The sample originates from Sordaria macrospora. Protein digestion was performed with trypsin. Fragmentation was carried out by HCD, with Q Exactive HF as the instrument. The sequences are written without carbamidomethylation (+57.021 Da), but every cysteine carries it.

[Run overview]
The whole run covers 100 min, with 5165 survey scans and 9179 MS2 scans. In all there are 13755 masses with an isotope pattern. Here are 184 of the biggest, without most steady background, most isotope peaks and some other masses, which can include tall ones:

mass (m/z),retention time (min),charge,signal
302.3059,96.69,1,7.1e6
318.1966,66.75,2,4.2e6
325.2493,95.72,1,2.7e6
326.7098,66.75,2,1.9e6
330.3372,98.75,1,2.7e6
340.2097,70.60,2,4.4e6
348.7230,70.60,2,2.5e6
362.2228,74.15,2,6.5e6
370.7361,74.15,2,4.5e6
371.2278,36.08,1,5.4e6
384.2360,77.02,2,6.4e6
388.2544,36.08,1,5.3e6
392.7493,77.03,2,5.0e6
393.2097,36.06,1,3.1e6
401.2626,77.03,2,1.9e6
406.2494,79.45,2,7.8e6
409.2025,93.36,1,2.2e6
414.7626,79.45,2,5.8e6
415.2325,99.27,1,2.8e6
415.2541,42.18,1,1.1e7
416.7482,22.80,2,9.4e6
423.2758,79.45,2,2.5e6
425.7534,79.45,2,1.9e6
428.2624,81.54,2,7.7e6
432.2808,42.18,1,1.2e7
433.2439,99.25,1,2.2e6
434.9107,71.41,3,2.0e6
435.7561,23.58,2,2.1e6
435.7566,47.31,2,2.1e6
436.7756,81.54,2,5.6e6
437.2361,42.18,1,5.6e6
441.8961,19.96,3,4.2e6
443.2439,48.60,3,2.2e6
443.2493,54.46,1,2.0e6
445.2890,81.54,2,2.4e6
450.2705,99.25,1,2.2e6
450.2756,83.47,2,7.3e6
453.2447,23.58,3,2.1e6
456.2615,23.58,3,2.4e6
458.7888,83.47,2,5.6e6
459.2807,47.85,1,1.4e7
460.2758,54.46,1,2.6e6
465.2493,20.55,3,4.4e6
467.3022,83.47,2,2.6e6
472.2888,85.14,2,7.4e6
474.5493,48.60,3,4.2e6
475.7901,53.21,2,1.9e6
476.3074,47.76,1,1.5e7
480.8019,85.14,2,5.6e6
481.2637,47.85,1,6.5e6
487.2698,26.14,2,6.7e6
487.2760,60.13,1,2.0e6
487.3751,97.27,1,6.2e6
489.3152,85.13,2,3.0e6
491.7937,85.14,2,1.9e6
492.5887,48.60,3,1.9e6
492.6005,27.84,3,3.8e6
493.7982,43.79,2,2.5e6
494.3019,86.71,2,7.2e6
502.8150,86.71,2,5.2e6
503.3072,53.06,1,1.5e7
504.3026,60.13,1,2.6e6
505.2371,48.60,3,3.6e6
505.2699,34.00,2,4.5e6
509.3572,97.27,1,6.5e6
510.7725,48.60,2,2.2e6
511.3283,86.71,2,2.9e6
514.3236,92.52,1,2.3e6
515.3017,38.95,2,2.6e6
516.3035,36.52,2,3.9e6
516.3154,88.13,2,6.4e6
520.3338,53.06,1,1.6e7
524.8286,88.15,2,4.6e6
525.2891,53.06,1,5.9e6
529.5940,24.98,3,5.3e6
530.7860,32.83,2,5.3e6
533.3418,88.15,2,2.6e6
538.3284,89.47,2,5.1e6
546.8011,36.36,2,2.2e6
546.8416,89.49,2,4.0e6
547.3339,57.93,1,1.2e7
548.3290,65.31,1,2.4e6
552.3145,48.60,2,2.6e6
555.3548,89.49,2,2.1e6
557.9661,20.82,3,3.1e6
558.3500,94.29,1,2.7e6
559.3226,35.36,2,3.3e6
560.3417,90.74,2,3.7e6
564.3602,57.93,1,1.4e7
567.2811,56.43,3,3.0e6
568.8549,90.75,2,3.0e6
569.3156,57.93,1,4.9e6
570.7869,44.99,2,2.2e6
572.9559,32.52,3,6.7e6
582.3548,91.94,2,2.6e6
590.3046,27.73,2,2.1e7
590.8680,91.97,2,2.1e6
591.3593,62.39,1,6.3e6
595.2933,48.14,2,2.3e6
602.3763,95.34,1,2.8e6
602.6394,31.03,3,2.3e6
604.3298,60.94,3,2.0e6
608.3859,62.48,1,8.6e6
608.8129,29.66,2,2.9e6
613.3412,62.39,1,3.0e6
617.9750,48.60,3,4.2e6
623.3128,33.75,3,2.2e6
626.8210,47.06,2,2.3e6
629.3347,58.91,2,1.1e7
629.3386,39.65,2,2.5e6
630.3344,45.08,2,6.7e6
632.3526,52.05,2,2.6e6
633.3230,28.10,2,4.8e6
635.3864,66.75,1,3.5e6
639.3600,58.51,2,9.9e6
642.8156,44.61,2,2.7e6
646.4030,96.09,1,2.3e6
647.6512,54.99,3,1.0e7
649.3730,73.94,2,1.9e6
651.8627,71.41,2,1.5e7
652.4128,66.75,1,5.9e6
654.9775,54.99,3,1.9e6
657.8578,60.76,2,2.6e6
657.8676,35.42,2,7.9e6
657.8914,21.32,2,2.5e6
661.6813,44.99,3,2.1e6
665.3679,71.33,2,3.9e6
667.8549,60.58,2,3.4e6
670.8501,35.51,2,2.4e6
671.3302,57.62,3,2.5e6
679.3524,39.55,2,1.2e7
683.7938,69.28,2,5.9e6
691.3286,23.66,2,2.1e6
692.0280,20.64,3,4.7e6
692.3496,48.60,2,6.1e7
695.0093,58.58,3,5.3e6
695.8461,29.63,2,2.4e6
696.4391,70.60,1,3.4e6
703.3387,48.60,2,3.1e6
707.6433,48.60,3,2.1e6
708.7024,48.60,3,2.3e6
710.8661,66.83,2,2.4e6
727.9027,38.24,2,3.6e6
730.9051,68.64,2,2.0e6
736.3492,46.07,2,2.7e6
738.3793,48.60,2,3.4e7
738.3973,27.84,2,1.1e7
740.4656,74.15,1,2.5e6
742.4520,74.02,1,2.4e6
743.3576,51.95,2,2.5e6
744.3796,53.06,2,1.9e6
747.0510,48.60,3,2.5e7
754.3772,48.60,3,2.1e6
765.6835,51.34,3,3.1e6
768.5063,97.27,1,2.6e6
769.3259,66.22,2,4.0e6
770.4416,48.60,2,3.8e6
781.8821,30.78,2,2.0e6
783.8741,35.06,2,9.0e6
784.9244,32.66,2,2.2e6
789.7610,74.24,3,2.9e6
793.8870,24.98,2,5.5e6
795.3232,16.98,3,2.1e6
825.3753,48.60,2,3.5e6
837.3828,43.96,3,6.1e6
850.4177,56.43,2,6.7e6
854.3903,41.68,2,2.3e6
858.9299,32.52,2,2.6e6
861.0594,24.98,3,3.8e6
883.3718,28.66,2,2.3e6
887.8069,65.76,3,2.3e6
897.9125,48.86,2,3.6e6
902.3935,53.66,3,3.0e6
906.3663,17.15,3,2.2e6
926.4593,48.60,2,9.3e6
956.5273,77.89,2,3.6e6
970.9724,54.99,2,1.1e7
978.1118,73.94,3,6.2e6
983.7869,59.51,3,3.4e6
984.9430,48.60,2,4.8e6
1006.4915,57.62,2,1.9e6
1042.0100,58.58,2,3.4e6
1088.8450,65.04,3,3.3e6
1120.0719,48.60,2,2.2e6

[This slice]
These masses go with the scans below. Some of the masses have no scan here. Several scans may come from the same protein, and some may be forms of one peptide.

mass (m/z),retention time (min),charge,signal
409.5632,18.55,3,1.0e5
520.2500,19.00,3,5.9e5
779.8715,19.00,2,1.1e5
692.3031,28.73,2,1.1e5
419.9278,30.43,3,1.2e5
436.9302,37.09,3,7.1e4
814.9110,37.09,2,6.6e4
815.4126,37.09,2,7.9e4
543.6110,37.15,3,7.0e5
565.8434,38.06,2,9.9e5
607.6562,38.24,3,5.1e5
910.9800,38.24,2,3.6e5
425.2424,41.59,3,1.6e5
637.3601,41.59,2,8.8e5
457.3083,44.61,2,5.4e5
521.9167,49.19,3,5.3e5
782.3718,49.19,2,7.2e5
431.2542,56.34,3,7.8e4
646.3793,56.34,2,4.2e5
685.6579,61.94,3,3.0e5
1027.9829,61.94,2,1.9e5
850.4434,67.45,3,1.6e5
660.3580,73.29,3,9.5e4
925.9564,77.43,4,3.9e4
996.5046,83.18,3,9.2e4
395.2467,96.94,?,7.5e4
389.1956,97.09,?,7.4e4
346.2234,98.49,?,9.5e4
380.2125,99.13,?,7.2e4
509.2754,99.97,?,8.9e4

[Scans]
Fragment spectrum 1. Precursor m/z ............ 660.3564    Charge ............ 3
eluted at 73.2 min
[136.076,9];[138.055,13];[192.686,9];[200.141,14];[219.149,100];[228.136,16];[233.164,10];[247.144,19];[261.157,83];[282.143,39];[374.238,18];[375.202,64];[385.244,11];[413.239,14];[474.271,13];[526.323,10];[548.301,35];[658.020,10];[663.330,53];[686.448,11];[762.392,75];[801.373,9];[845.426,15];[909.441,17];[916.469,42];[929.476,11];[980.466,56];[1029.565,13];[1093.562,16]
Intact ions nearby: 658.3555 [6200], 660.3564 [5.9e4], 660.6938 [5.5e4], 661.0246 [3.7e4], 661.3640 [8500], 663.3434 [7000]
Best hit: FVQVPTTLLAM(ox)VDSSIGGK (prob. 0.99)
From: Pentafunctional AROM polypeptide (SMACR_02366, A0A8S8ZL03)
Fragment ions:
200.141: int(VQ-CO)
219.149: a(2)
228.136: int(VQ)
247.144: b(2)
261.157: y(3)
374.238: y(4)
375.202: b(3)
413.239: int(PTTL)
474.271: b(4)
526.323: int(PTTLL)
548.301: y(6)
663.330: y(7)
762.392: y(8)
909.441: y(9)
916.469: y(10)-CH4SO
980.466: y(10)
1093.562: y(11)

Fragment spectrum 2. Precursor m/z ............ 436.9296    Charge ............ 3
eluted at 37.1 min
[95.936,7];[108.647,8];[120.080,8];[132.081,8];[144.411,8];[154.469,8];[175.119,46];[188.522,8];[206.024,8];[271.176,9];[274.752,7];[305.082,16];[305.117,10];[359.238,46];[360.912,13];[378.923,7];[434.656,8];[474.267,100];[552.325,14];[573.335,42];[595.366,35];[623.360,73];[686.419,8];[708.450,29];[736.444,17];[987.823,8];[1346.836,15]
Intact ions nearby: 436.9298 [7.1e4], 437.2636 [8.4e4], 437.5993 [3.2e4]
Best hit: QRPIGALVDALR (prob. 0.99)
From: Pentafunctional AROM polypeptide (SMACR_02366, A0A8S8ZL03)
Fragment ions:
175.119: y(1)
271.176: y(2)-NH3
359.238: y(3)
474.267: y(4)
552.325: b(5)
573.335: y(5)
595.366: a(6)
623.360: b(6)
686.419: y(6)
708.450: a(7)
736.444: b(7)

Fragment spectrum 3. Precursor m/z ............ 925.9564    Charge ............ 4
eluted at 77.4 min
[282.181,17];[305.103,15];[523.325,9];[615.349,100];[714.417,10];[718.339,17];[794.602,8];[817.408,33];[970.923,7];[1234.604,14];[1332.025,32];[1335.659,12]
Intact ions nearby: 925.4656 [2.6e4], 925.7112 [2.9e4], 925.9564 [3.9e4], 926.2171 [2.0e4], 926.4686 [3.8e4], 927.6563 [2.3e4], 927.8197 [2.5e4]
Best hit: NPETYIVESDASSATYPLAVAAITGTTCTVPNIGSK picked at isotope +2 (prob. 0.60)
From: Pentafunctional AROM polypeptide (SMACR_02366, A0A8S8ZL03), if the peptide is right
Fragment ions:
282.181: int(PLA)
523.325: int(PLAVAA)
615.349: y(6)
714.417: y(7)
718.339: b(6)
817.408: b(7)
1234.604: y(12)
1335.659: y(13)

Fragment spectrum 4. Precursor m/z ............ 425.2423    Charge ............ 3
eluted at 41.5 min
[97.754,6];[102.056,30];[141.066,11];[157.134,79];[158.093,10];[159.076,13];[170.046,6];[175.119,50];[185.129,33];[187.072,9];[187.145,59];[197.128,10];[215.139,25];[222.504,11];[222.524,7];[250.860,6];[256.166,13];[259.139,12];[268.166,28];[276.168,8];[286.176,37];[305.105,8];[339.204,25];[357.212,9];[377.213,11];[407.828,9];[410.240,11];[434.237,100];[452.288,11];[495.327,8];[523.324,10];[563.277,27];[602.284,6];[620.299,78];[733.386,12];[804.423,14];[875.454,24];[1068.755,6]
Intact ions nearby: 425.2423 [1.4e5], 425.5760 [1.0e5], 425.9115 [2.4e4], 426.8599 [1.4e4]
Best hit: ALTLAALGEGTTR (prob. 0.99)
From: Pentafunctional AROM polypeptide (SMACR_02366, A0A8S8ZL03)
Fragment ions:
102.056: imm. E
141.066: int(GT-H2O)
157.134: a(2)
158.093: y(1)-NH3
159.076: int(GT)
175.119: y(1)
185.129: b(2)
187.072: int(GE)
187.145: int(LT-CO)
197.128: int(LT-H2O)
215.139: int(LT)
256.166: int(LAA)
259.139: y(2)-NH3
268.166: b(3)-H2O
276.168: y(2)
286.176: b(3)
357.212: int(TLAA)
377.213: y(3)
434.237: y(4)
452.288: b(5)-H2O
523.324: b(6)-H2O
563.277: y(5)
602.284: y(6)-H2O
620.299: y(6)
733.386: y(7)
804.423: y(8)
875.454: y(9)

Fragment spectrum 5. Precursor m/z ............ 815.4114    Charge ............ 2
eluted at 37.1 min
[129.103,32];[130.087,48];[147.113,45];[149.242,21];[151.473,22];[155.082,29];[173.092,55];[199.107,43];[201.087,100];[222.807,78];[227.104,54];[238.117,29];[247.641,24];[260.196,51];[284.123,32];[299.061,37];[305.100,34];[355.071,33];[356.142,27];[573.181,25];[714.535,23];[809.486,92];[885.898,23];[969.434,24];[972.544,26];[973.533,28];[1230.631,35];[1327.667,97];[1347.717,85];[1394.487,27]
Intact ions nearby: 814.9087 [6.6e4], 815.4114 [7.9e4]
Best hit: EATPEEYHLAEVLK picked at isotope +1 (prob. 0.99)
From: DUF6987 domain-containing protein (SMACR_01815, A0A8S9A5T4)
Fragment ions:
129.103: y(1)-H2O
130.087: y(1)-NH3
147.113: y(1)
173.092: a(2)
199.107: int(TP)
201.087: b(2)
227.104: int(PE)
260.196: y(2)
284.123: b(3)-H2O
356.142: int(PEE)
809.486: y(7)
972.544: y(8)
1230.631: y(10)

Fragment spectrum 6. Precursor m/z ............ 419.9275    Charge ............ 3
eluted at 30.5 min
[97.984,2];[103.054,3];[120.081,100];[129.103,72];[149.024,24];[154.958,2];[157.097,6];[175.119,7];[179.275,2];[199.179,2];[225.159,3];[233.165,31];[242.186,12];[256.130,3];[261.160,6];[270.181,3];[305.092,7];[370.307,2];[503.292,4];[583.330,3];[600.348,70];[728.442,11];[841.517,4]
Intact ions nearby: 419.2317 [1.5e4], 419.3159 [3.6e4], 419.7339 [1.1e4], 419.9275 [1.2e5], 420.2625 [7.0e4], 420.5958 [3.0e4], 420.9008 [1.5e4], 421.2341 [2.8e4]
Best hit: FLGVLKPSAVAR (prob. 0.99)
From: Pentafunctional AROM polypeptide (SMACR_02366, A0A8S8ZL03)
Fragment ions:
120.081: imm. F
129.103: int(GV-CO)
157.097: int(GV)
175.119: y(1)
233.165: a(2)
242.186: int(LK)
256.130: int(PSA)
261.160: b(2)
270.181: int(LGV)
503.292: y(5)
600.348: y(6)
728.442: y(7)
841.517: y(8)

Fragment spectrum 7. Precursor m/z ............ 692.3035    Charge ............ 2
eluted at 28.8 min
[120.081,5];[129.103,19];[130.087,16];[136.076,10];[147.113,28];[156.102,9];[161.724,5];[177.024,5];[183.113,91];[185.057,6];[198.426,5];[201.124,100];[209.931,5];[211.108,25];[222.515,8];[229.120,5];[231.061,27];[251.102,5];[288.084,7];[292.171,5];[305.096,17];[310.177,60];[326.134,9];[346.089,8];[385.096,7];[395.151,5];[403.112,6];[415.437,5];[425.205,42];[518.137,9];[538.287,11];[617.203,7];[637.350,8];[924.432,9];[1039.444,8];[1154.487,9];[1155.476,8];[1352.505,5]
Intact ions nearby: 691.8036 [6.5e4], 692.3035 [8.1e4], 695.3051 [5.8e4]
Best hit: EVDDDGDVIDYK picked at isotope +1 (prob. 0.99)
From: DUF6987 domain-containing protein (SMACR_01815, A0A8S9A5T4)
Fragment ions:
129.103: y(1)-H2O
130.087: y(1)-NH3
136.076: imm. Y
147.113: y(1)
201.124: a(2)
211.108: b(2)-H2O
229.120: b(2)
231.061: int(DD)
288.084: int(DDG)
310.177: y(2)
326.134: b(3)-H2O
346.089: int(DDD)
403.112: int(DDDG)
425.205: y(3)
538.287: y(4)
637.350: y(5)
924.432: y(8)
1039.444: y(9)
1154.487: y(10)

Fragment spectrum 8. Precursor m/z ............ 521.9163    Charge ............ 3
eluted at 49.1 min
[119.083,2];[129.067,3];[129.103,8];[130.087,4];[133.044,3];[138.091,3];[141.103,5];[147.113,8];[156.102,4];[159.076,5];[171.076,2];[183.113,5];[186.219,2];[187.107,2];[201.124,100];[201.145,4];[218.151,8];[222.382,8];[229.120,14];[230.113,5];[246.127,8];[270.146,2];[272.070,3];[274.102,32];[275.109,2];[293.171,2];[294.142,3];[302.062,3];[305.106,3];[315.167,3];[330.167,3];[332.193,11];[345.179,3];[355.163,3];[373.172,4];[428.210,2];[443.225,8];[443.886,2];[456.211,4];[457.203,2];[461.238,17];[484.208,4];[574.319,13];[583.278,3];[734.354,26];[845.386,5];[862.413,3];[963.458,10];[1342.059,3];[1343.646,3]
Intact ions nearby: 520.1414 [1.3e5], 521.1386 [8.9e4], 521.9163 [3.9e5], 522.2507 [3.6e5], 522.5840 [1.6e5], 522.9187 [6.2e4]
Best hit: DLTGDVTQCIENAK (prob. 0.99)
From: DUF6987 domain-containing protein (SMACR_01815, A0A8S9A5T4)
Fragment ions:
129.103: y(1)-H2O
130.087: y(1)-NH3
133.044: imm. C(cam)
147.113: y(1)
159.076: int(TG)
201.124: a(2)
218.151: y(2)
229.120: b(2)
230.113: int(TQ)
274.102: int(TGD)
315.167: y(3)-NH3
330.167: b(3)
332.193: y(3)
373.172: int(TGDV)
443.225: y(4)-H2O
461.238: y(4)
484.208: b(5)-H2O
574.319: y(5)
583.278: b(6)-H2O
734.354: y(6)
845.386: y(7)-NH3
862.413: y(7)
963.458: y(8)

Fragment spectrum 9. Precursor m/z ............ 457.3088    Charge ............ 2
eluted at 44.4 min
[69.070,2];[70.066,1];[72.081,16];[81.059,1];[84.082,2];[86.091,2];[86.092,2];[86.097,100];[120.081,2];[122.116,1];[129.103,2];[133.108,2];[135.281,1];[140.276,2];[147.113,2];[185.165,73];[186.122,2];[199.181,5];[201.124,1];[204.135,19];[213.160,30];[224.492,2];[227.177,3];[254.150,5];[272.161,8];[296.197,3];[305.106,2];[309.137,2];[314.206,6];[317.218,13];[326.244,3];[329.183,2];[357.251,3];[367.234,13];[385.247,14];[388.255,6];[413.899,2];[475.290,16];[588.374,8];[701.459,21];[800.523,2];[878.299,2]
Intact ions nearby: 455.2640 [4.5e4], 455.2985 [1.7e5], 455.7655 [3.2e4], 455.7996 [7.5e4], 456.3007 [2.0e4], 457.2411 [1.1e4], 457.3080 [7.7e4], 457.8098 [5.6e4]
Best hit: IVLLSAIGK (prob. 0.99)
From: Pentafunctional AROM polypeptide (SMACR_02366, A0A8S8ZL03)
Fragment ions:
72.081: imm. V
84.082: imm. K-NH3
86.097: imm. L/I
129.103: y(1)-H2O
147.113: y(1)
185.165: a(2)
186.122: y(2)-H2O
199.181: int(LL-CO)
201.124: int(LS)
204.135: y(2)
213.160: b(2)
227.177: int(LL)
254.150: int(LSA-H2O)
272.161: int(LSA)
296.197: int(LLS-H2O)
314.206: int(LLS)
317.218: y(3)
326.244: b(3)
329.183: int(SAIG)
385.247: int(LLSA)
388.255: y(4)
475.290: y(5)
588.374: y(6)
701.459: y(7)
800.523: y(8)

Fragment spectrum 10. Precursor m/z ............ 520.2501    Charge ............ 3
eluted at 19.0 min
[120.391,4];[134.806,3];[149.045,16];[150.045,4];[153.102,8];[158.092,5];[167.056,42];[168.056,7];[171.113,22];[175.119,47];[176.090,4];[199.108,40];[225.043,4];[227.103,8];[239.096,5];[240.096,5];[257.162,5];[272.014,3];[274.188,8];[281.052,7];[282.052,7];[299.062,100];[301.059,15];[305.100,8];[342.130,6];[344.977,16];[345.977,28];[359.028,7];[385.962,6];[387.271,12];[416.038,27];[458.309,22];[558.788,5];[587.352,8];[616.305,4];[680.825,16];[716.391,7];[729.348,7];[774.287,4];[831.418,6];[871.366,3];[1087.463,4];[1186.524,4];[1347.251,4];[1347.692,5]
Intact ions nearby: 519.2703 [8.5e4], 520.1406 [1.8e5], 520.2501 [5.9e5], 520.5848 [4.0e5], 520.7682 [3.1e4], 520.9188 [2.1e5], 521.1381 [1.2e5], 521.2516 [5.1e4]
Best hit: TPEDERDEEALVR (prob. 0.99)
From: DUF6987 domain-containing protein (SMACR_01815, A0A8S9A5T4)
Fragment ions:
158.092: y(1)-NH3
171.113: a(2)
175.119: y(1)
199.108: b(2)
257.162: y(2)-NH3
274.188: y(2)
342.130: int(PED)
387.271: y(3)
458.309: y(4)
558.788: y(9)^2+
587.352: y(5)
616.305: y(10)^2+
680.825: y(11)^2+
716.391: y(6)
729.348: y(12)^2+
831.418: y(7)

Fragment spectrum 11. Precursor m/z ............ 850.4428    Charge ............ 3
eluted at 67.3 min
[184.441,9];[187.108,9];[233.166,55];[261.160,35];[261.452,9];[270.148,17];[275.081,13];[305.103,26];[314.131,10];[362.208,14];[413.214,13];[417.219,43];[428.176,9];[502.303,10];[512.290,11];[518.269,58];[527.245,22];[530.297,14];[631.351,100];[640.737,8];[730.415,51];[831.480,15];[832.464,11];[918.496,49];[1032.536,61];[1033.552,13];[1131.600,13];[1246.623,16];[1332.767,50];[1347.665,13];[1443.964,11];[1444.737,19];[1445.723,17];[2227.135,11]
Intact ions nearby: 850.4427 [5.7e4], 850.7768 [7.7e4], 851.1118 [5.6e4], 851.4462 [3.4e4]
Best hit: FLTSVVALCNPTDVNSTVLTGNAR (prob. 0.99)
From: Pentafunctional AROM polypeptide (SMACR_02366, A0A8S8ZL03)
Fragment ions:
187.108: int(SV)
233.166: a(2)
261.160: b(2)
275.081: int(CN)
314.131: int(PTD)
362.208: b(3)
417.219: y(4)
428.176: int(NPTD)
518.269: y(5)
527.245: int(PTDVN)
530.297: b(5)-H2O
631.351: y(6)
730.415: y(7)
831.480: y(8)
918.496: y(9)
1032.536: y(10)
1131.600: y(11)
1246.623: y(12)
1347.665: y(13)
1444.737: y(14)

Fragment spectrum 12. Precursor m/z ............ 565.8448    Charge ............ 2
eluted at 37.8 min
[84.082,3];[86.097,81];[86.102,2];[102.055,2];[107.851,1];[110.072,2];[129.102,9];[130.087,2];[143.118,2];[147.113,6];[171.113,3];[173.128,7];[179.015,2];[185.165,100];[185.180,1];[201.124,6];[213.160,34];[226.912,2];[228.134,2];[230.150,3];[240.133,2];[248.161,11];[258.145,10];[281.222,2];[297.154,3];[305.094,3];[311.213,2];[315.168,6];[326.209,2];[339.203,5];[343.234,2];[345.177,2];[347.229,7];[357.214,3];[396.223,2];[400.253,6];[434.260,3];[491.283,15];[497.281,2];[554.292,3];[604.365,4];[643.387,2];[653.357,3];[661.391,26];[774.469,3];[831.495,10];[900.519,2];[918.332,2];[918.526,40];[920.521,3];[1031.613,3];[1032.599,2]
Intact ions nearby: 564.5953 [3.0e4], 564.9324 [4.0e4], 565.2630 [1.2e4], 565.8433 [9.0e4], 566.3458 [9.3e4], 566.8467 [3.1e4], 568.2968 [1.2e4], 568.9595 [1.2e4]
Best hit: VLSGLGLGSVTK (prob. 0.99)
From: DUF6987 domain-containing protein (SMACR_01815, A0A8S9A5T4)
Fragment ions:
84.082: imm. K-NH3
86.097: imm. L/I
129.102: y(1)-H2O
130.087: y(1)-NH3
143.118: int(GL-CO)
147.113: y(1)
171.113: int(GL)
173.128: int(LS-CO)
185.165: a(2)
201.124: int(LS)
213.160: b(2)
228.134: int(GLG)
230.150: y(2)-H2O
240.133: int(LSG-H2O)
248.161: y(2)
258.145: int(LSG)
315.168: int(SGLG)
339.203: b(4)-H2O
345.177: int(GSVT)
347.229: y(3)
357.214: b(4)
434.260: y(4)
491.283: y(5)
604.365: y(6)
661.391: y(7)
774.469: y(8)
831.495: y(9)
900.519: y(10)-H2O
918.526: y(10)
1031.613: y(11)

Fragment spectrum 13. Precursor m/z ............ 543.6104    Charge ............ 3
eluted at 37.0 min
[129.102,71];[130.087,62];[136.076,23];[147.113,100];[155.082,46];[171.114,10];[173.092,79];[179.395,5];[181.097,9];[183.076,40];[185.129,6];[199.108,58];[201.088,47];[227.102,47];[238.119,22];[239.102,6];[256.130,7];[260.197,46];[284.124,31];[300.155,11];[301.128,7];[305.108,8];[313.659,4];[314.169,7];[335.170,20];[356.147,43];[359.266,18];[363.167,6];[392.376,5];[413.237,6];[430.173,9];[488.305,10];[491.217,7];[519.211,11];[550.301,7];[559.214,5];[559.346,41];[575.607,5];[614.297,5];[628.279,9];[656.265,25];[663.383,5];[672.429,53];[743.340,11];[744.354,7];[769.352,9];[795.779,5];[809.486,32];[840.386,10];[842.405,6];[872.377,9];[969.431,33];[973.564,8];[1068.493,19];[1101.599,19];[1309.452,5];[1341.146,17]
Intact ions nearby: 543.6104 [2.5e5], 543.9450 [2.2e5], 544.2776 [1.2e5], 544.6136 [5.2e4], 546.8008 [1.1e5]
Best hit: EATPEEYHLAEVLK (prob. 0.99)
From: DUF6987 domain-containing protein (SMACR_01815, A0A8S9A5T4)
Fragment ions:
129.102: y(1)-H2O
130.087: y(1)-NH3
136.076: imm. Y
147.113: y(1)
171.114: int(TP-CO)
173.092: a(2)
181.097: int(TP-H2O)
183.076: b(2)-H2O
185.129: int(LA)
199.108: int(TP)
201.088: b(2)
227.102: int(PE)
260.197: y(2)
284.124: b(3)-H2O
300.155: int(AEV)
301.128: int(YH)
314.169: int(LAE)
356.147: int(PEE)
359.266: y(3)
413.237: int(LAEV)
430.173: int(EYH)
488.305: y(4)
519.211: int(PEEY)
559.214: int(EEYH)
559.346: y(5)
656.265: int(PEEYH)
672.429: y(6)
769.352: int(PEEYHL)
809.486: y(7)
1101.599: y(9)

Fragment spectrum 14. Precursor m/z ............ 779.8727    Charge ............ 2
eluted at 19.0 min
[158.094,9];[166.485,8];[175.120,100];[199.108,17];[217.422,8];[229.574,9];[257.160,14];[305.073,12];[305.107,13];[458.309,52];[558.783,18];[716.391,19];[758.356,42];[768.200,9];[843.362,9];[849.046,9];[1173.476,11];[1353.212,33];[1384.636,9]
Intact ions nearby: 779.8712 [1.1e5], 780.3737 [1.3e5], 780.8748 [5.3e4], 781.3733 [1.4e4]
The same neutral mass as scan 10, at another charge and at about the same time. Recurring here: scan 10's b(2), y(1), y(4), y(6) and y(9)^2+.
Best hit: TPEDERDEEALVR (prob. 0.90)
From: DUF6987 domain-containing protein (SMACR_01815, A0A8S9A5T4)
Fragment ions:
158.094: y(1)-NH3
175.120: y(1)
199.108: b(2)
257.160: y(2)-NH3
458.309: y(4)
558.783: y(9)^2+
716.391: y(6)
843.362: b(7)
1384.636: b(12)

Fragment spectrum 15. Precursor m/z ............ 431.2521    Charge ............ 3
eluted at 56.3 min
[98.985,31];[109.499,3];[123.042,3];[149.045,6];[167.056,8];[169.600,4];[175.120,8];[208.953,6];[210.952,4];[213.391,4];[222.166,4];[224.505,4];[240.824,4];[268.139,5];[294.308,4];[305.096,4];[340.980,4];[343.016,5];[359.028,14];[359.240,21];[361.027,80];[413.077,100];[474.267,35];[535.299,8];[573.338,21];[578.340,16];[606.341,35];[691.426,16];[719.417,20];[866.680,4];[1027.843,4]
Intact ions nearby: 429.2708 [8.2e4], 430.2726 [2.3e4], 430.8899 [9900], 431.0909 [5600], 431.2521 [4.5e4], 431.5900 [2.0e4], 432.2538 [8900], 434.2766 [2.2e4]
Compared with scan 2, this peptide measures about 17.03 Da lighter. Shared peaks include that scan's y(1), y(3), y(4) and y(5). Moved by the same mass: that scan's b(5) to 535.299, b(6) to 606.341, b(7) to 719.417.
Best hit: (pyro)-QRPIGALVDALR (prob. 0.90)
From: Pentafunctional AROM polypeptide (SMACR_02366, A0A8S8ZL03)
Fragment ions:
175.120: y(1)
268.139: b(2)
359.240: y(3)
474.267: y(4)
535.299: b(5)
573.338: y(5)
578.340: a(6)
606.341: b(6)
691.426: a(7)
719.417: b(7)

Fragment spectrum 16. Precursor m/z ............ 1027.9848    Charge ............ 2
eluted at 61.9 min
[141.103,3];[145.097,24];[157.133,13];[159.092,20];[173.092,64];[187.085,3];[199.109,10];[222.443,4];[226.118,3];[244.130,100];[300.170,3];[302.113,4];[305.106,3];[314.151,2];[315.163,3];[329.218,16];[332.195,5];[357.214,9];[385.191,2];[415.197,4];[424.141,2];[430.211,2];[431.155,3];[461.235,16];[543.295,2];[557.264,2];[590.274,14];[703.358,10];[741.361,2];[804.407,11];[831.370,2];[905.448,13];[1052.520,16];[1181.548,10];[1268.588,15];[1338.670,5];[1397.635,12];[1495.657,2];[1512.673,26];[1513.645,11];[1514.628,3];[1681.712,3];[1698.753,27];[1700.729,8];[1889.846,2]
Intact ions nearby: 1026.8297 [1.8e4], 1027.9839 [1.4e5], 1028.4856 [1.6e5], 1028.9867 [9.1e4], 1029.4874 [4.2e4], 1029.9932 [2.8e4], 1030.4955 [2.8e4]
Best hit: TAAIWDESEFTTLEENAK (prob. 0.99)
From: Pentafunctional AROM polypeptide (SMACR_02366, A0A8S8ZL03)
Fragment ions:
145.097: a(2)
159.092: imm. W
173.092: b(2)
226.118: b(3)-H2O
244.130: b(3)
300.170: int(IW)
302.113: int(WD)
315.163: y(3)-NH3
329.218: a(4)
332.195: y(3)
357.214: b(4)
415.197: int(IWD)
431.155: int(WDE)
461.235: y(4)
543.295: b(5)
590.274: y(5)
703.358: y(6)
804.407: y(7)
905.448: y(8)
1052.520: y(9)
1181.548: y(10)
1268.588: y(11)
1397.635: y(12)
1495.657: y(13)-NH3
1512.673: y(13)
1681.712: y(14)-NH3
1698.753: y(14)

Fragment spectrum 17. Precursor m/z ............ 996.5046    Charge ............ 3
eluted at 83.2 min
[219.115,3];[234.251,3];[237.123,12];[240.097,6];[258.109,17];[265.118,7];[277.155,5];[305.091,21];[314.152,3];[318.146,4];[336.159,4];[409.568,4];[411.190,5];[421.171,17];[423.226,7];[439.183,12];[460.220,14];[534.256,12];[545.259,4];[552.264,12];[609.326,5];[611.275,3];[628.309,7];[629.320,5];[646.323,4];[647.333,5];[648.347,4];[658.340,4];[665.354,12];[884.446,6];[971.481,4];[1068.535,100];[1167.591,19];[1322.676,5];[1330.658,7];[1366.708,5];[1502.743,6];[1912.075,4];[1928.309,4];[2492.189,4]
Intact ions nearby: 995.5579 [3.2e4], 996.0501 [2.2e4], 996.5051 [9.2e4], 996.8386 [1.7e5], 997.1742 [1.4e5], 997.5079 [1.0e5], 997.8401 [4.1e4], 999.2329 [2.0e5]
Best hit: SSTYILITDTNLYATYVPSFQSVFEK (prob. 0.90)
From: Pentafunctional AROM polypeptide (SMACR_02366, A0A8S8ZL03)
Fragment ions:
237.123: int(TY-CO)
258.109: b(3)-H2O
265.118: int(TY)
277.155: int(YI)
421.171: b(4)-H2O
423.226: y(3)
439.183: b(4)
460.220: int(PSFQ)
534.256: b(5)-H2O
552.264: b(5)
609.326: y(5)
647.333: b(6)-H2O
665.354: b(6)
884.446: y(7)
971.481: y(8)
1068.535: y(9)
1167.591: y(10)
1322.676: b(12)
1330.658: y(11)
1502.743: y(13)

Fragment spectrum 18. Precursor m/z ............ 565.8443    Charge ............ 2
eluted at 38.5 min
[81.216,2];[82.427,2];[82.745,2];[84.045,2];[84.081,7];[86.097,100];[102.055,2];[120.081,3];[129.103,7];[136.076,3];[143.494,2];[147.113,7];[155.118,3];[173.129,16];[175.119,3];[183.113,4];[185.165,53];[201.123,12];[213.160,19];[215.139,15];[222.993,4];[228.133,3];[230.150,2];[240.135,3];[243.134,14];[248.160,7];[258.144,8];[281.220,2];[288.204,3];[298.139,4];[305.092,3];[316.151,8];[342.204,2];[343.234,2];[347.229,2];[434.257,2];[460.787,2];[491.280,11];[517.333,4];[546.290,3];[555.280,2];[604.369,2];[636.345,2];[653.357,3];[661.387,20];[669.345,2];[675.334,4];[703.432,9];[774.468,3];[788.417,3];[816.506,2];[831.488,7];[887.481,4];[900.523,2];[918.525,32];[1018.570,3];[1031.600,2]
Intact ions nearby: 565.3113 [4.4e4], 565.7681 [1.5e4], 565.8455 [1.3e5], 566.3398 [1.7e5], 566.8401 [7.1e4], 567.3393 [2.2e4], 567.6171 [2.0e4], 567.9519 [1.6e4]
Same precursor as scan 12. Shared peaks include scan 12's y(4), y(5), y(6), y(7), y(8), y(9), y(10) and y(11).
Best hit: VLSGLGLGSVTK (prob. 0.99)
From: DUF6987 domain-containing protein (SMACR_01815, A0A8S9A5T4)
Fragment ions:
84.081: imm. K-NH3
86.097: imm. L/I
129.103: y(1)-H2O
147.113: y(1)
185.165: a(2)
213.160: b(2)
228.133: int(GLG)
230.150: y(2)-H2O
240.135: int(LSG-H2O)
248.160: y(2)
258.144: int(LSG)
347.229: y(3)
434.257: y(4)
491.280: y(5)
604.369: y(6)
661.387: y(7)
774.468: y(8)
831.488: y(9)
900.523: y(10)-H2O
918.525: y(10)
1031.600: y(11)
Likely also present: LSDLSVGTVIK, 2+, precursor 566.34. Ions: b(2) 201.123, b(3) 316.151, y(5) 517.333, y(7) 703.432, y(10) 1018.570

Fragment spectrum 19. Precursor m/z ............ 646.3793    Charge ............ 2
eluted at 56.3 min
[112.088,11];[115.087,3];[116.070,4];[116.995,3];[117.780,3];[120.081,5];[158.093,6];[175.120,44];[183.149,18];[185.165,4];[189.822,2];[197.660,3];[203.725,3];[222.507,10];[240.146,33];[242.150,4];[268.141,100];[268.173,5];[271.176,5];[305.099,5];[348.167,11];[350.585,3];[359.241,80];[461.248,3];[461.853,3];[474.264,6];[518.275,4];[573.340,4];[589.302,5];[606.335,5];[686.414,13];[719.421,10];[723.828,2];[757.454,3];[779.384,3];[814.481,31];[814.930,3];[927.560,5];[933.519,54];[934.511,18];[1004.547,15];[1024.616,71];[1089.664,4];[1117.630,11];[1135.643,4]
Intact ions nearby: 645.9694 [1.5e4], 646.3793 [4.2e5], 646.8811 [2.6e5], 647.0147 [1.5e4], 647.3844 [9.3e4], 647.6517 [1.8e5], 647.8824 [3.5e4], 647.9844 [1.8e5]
Same neutral mass as scan 15, at another charge and at about the same time. The peaks in common include scan 15's b(2), b(6), b(7), y(1), y(3), y(4) and y(5).
Best hit: (pyro)-QRPIGALVDALR (prob. 0.99)
From: Pentafunctional AROM polypeptide (SMACR_02366, A0A8S8ZL03)
Fragment ions:
112.088: imm. R-NH3
158.093: y(1)-NH3
175.120: y(1)
240.146: a(2)
242.150: int(IGA)
268.141: b(2)
271.176: y(2)-NH3
348.167: b(3)-NH3
359.241: y(3)
461.248: b(4)-NH3
474.264: y(4)
518.275: b(5)-NH3
573.340: y(5)
589.302: b(6)-NH3
606.335: b(6)
686.414: y(6)
719.421: b(7)
757.454: y(7)
814.481: y(8)
927.560: y(9)
933.519: b(9)
1004.547: b(10)
1024.616: y(10)
1117.630: b(11)

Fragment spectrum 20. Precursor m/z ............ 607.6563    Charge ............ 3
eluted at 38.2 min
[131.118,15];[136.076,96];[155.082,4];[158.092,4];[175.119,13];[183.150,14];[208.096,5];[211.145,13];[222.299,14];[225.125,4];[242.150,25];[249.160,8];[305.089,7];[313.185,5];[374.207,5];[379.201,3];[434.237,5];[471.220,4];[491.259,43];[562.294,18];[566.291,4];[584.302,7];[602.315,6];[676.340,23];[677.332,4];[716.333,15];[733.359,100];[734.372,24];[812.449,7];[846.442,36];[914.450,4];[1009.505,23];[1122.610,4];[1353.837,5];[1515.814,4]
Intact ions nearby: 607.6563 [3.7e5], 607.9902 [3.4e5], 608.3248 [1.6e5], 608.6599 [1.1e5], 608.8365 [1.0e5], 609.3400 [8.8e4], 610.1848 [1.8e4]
Best hit: LQATSTPLYLGNAGTASR (prob. 0.99)
From: Pentafunctional AROM polypeptide (SMACR_02366, A0A8S8ZL03)
Fragment ions:
136.076: imm. Y
158.092: y(1)-NH3
175.119: y(1)
183.150: int(PL-CO)
211.145: int(PL)
225.125: b(2)-NH3
242.150: b(2)
313.185: b(3)
374.207: int(PLY)
434.237: y(4)
491.259: y(5)
562.294: y(6)
584.302: b(6)-H2O
602.315: b(6)
676.340: y(7)
716.333: y(8)-NH3
733.359: y(8)
812.449: b(8)
846.442: y(9)
1009.505: y(10)

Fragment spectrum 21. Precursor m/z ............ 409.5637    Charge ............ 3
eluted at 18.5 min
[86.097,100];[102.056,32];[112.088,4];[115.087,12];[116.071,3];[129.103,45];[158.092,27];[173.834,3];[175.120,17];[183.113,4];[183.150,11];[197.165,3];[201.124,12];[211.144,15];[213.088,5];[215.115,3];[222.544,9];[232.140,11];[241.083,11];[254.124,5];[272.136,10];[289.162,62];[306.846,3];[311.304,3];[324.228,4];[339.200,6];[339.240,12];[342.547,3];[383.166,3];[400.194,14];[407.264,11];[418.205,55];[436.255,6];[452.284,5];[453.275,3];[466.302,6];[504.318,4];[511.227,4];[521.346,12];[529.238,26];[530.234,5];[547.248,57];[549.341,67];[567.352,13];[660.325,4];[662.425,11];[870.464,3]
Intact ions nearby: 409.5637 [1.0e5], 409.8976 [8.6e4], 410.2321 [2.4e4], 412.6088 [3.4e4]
Best hit: EVKPLIEEGGR (prob. 0.99)
From: DUF6987 domain-containing protein (SMACR_01815, A0A8S9A5T4)
Fragment ions:
86.097: imm. L/I
102.056: a(1)
112.088: imm. R-NH3
158.092: y(1)-NH3
175.120: y(1)
183.150: int(PL-CO)
201.124: a(2)
211.144: int(PL)
215.115: y(2)-NH3
232.140: y(2)
272.136: y(3)-NH3
289.162: y(3)
324.228: int(PLI)
339.200: b(3)-H2O
339.240: int(KPL)
400.194: y(4)-H2O
418.205: y(4)
436.255: b(4)-H2O
453.275: int(PLIE)
529.238: y(5)-H2O
547.248: y(5)
549.341: b(5)-H2O
567.352: b(5)
660.325: y(6)
662.425: b(6)-H2O
870.464: y(8)

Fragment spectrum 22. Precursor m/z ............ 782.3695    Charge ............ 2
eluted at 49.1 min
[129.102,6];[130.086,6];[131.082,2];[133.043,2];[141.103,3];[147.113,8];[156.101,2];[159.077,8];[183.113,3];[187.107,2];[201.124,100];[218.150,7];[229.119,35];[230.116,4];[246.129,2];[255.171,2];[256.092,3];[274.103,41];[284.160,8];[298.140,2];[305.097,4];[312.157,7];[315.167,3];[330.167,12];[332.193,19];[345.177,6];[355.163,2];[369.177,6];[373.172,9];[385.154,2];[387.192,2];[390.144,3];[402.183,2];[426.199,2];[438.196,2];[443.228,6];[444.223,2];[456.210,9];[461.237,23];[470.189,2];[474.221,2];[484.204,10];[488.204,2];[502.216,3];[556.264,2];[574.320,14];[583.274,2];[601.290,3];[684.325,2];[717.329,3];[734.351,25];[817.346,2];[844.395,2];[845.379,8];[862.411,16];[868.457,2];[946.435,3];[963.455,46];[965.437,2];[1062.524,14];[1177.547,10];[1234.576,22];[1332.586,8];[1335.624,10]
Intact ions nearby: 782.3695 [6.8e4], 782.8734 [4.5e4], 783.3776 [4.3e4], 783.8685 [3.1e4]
Same neutral mass as scan 8, in a different charge state and at about the same time. Shared peaks include scan 8's y(1), y(2), y(3), y(4), y(5), y(6), y(7) and y(8).
Best hit: DLTGDVTQCIENAK (prob. 0.99)
From: DUF6987 domain-containing protein (SMACR_01815, A0A8S9A5T4)
Fragment ions:
129.102: y(1)-H2O
130.086: y(1)-NH3
131.082: int(TG-CO)
133.043: imm. C(cam)
147.113: y(1)
159.077: int(TG)
201.124: a(2)
218.150: y(2)
229.119: b(2)
230.116: int(TQ)
256.092: int(TGD-H2O)
274.103: int(TGD)
312.157: b(3)-H2O
315.167: y(3)-NH3
330.167: b(3)
332.193: y(3)
369.177: b(4)-H2O
373.172: int(TGDV)
387.192: b(4)
390.144: int(TQC)
402.183: int(QCI)
443.228: y(4)-H2O
461.237: y(4)
474.221: a(5)
484.204: b(5)-H2O
502.216: b(5)
574.320: y(5)
583.274: b(6)-H2O
601.290: b(6)
684.325: b(7)-H2O
717.329: y(6)-NH3
734.351: y(6)
844.395: y(7)-H2O
845.379: y(7)-NH3
862.411: y(7)
946.435: y(8)-NH3
963.455: y(8)
1062.524: y(9)
1177.547: y(10)
1234.576: y(11)
1335.624: y(12)

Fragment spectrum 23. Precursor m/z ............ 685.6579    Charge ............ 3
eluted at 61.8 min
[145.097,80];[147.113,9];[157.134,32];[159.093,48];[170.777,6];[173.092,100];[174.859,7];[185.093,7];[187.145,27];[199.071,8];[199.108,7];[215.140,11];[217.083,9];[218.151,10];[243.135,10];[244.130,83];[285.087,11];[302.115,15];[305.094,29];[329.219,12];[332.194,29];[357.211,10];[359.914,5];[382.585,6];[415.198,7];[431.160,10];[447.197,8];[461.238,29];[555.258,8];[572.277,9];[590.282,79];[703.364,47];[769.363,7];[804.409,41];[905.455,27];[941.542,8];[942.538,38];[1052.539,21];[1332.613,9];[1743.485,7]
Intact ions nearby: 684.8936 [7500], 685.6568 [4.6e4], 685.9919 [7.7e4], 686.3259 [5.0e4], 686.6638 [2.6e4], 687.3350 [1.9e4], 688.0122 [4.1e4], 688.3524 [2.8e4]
Same neutral mass as scan 16, in a different charge state and at about the same time. Shared peaks include scan 16's b(4), y(3), y(4), y(5), y(6), y(7), y(8) and y(9).
Best hit: TAAIWDESEFTTLEENAK (prob. 0.99)
From: Pentafunctional AROM polypeptide (SMACR_02366, A0A8S8ZL03)
Fragment ions:
145.097: a(2)
147.113: y(1)
159.093: imm. W
173.092: b(2)
187.145: int(TL-CO)
199.071: int(ES-H2O)
215.140: int(TL)
217.083: int(ES)
218.151: y(2)
243.135: int(LE)
244.130: b(3)
302.115: int(WD)
329.219: a(4)
332.194: y(3)
357.211: b(4)
415.198: int(IWD)
431.160: int(WDE)
461.238: y(4)
572.277: y(5)-H2O
590.282: y(5)
703.364: y(6)
769.363: b(7)-H2O
804.409: y(7)
905.455: y(8)
1052.539: y(9)

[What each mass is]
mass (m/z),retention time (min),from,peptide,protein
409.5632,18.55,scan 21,EVKPLIEEGGR,DUF6987 domain-containing protein (A0A8S9A5T4)
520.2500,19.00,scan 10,TPEDERDEEALVR,DUF6987 domain-containing protein (A0A8S9A5T4)
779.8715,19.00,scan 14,TPEDERDEEALVR,DUF6987 domain-containing protein (A0A8S9A5T4)
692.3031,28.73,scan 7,EVDDDGDVIDYK picked at isotope +1,DUF6987 domain-containing protein (A0A8S9A5T4)
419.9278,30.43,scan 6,FLGVLKPSAVAR,Pentafunctional AROM polypeptide (A0A8S8ZL03)
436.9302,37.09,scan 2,QRPIGALVDALR,Pentafunctional AROM polypeptide (A0A8S8ZL03)
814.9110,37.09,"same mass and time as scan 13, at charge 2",EATPEEYHLAEVLK,DUF6987 domain-containing protein (A0A8S9A5T4)
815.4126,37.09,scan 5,EATPEEYHLAEVLK picked at isotope +1,DUF6987 domain-containing protein (A0A8S9A5T4)
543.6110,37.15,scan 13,EATPEEYHLAEVLK,DUF6987 domain-containing protein (A0A8S9A5T4)
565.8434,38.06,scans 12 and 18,VLSGLGLGSVTK,DUF6987 domain-containing protein (A0A8S9A5T4)
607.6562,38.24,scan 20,LQATSTPLYLGNAGTASR,Pentafunctional AROM polypeptide (A0A8S8ZL03)
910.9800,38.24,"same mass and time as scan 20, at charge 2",LQATSTPLYLGNAGTASR,Pentafunctional AROM polypeptide (A0A8S8ZL03)
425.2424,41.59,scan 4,ALTLAALGEGTTR,Pentafunctional AROM polypeptide (A0A8S8ZL03)
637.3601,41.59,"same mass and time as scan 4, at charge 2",ALTLAALGEGTTR,Pentafunctional AROM polypeptide (A0A8S8ZL03)
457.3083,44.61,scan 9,IVLLSAIGK,Pentafunctional AROM polypeptide (A0A8S8ZL03)
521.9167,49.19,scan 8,DLTGDVTQCIENAK,DUF6987 domain-containing protein (A0A8S9A5T4)
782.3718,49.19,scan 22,DLTGDVTQCIENAK,DUF6987 domain-containing protein (A0A8S9A5T4)
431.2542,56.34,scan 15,(pyro)-QRPIGALVDALR,Pentafunctional AROM polypeptide (A0A8S8ZL03)
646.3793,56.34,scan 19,(pyro)-QRPIGALVDALR,Pentafunctional AROM polypeptide (A0A8S8ZL03)
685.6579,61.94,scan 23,TAAIWDESEFTTLEENAK,Pentafunctional AROM polypeptide (A0A8S8ZL03)
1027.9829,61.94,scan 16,TAAIWDESEFTTLEENAK,Pentafunctional AROM polypeptide (A0A8S8ZL03)
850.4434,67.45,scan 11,FLTSVVALCNPTDVNSTVLTGNAR,Pentafunctional AROM polypeptide (A0A8S8ZL03)
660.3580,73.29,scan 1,FVQVPTTLLAM(ox)VDSSIGGK,Pentafunctional AROM polypeptide (A0A8S8ZL03)
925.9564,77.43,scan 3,NPETYIVESDASSATYPLAVAAITGTTCTVPNIGSK picked at isotope +2 (uncertain),"Pentafunctional AROM polypeptide (A0A8S8ZL03), if the peptide is right"
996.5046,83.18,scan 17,SSTYILITDTNLYATYVPSFQSVFEK,Pentafunctional AROM polypeptide (A0A8S8ZL03)
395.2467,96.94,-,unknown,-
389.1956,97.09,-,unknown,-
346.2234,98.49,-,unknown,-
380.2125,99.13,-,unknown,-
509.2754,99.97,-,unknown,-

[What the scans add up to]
- Scans 1, 2, 4, 6, 9, 11, 15, 16, 17, 19, 20 and 23: 9 peptides of Pentafunctional AROM polypeptide (SMACR_02366, A0A8S8ZL03). These scans cover residues 40-65, 133-151, 197-214, 302-313, 363-371, 419-431, 473-514 and 517-528 of its 1563 residues. Scan 3 may belong here too.
- Scans 5, 7, 8, 10, 12, 13, 14, 18, 21 and 22: 6 peptides of DUF6987 domain-containing protein (SMACR_01815, A0A8S9A5T4). These scans cover residues 720-731, 797-820, 850-877 and 944-955 of its 973 residues.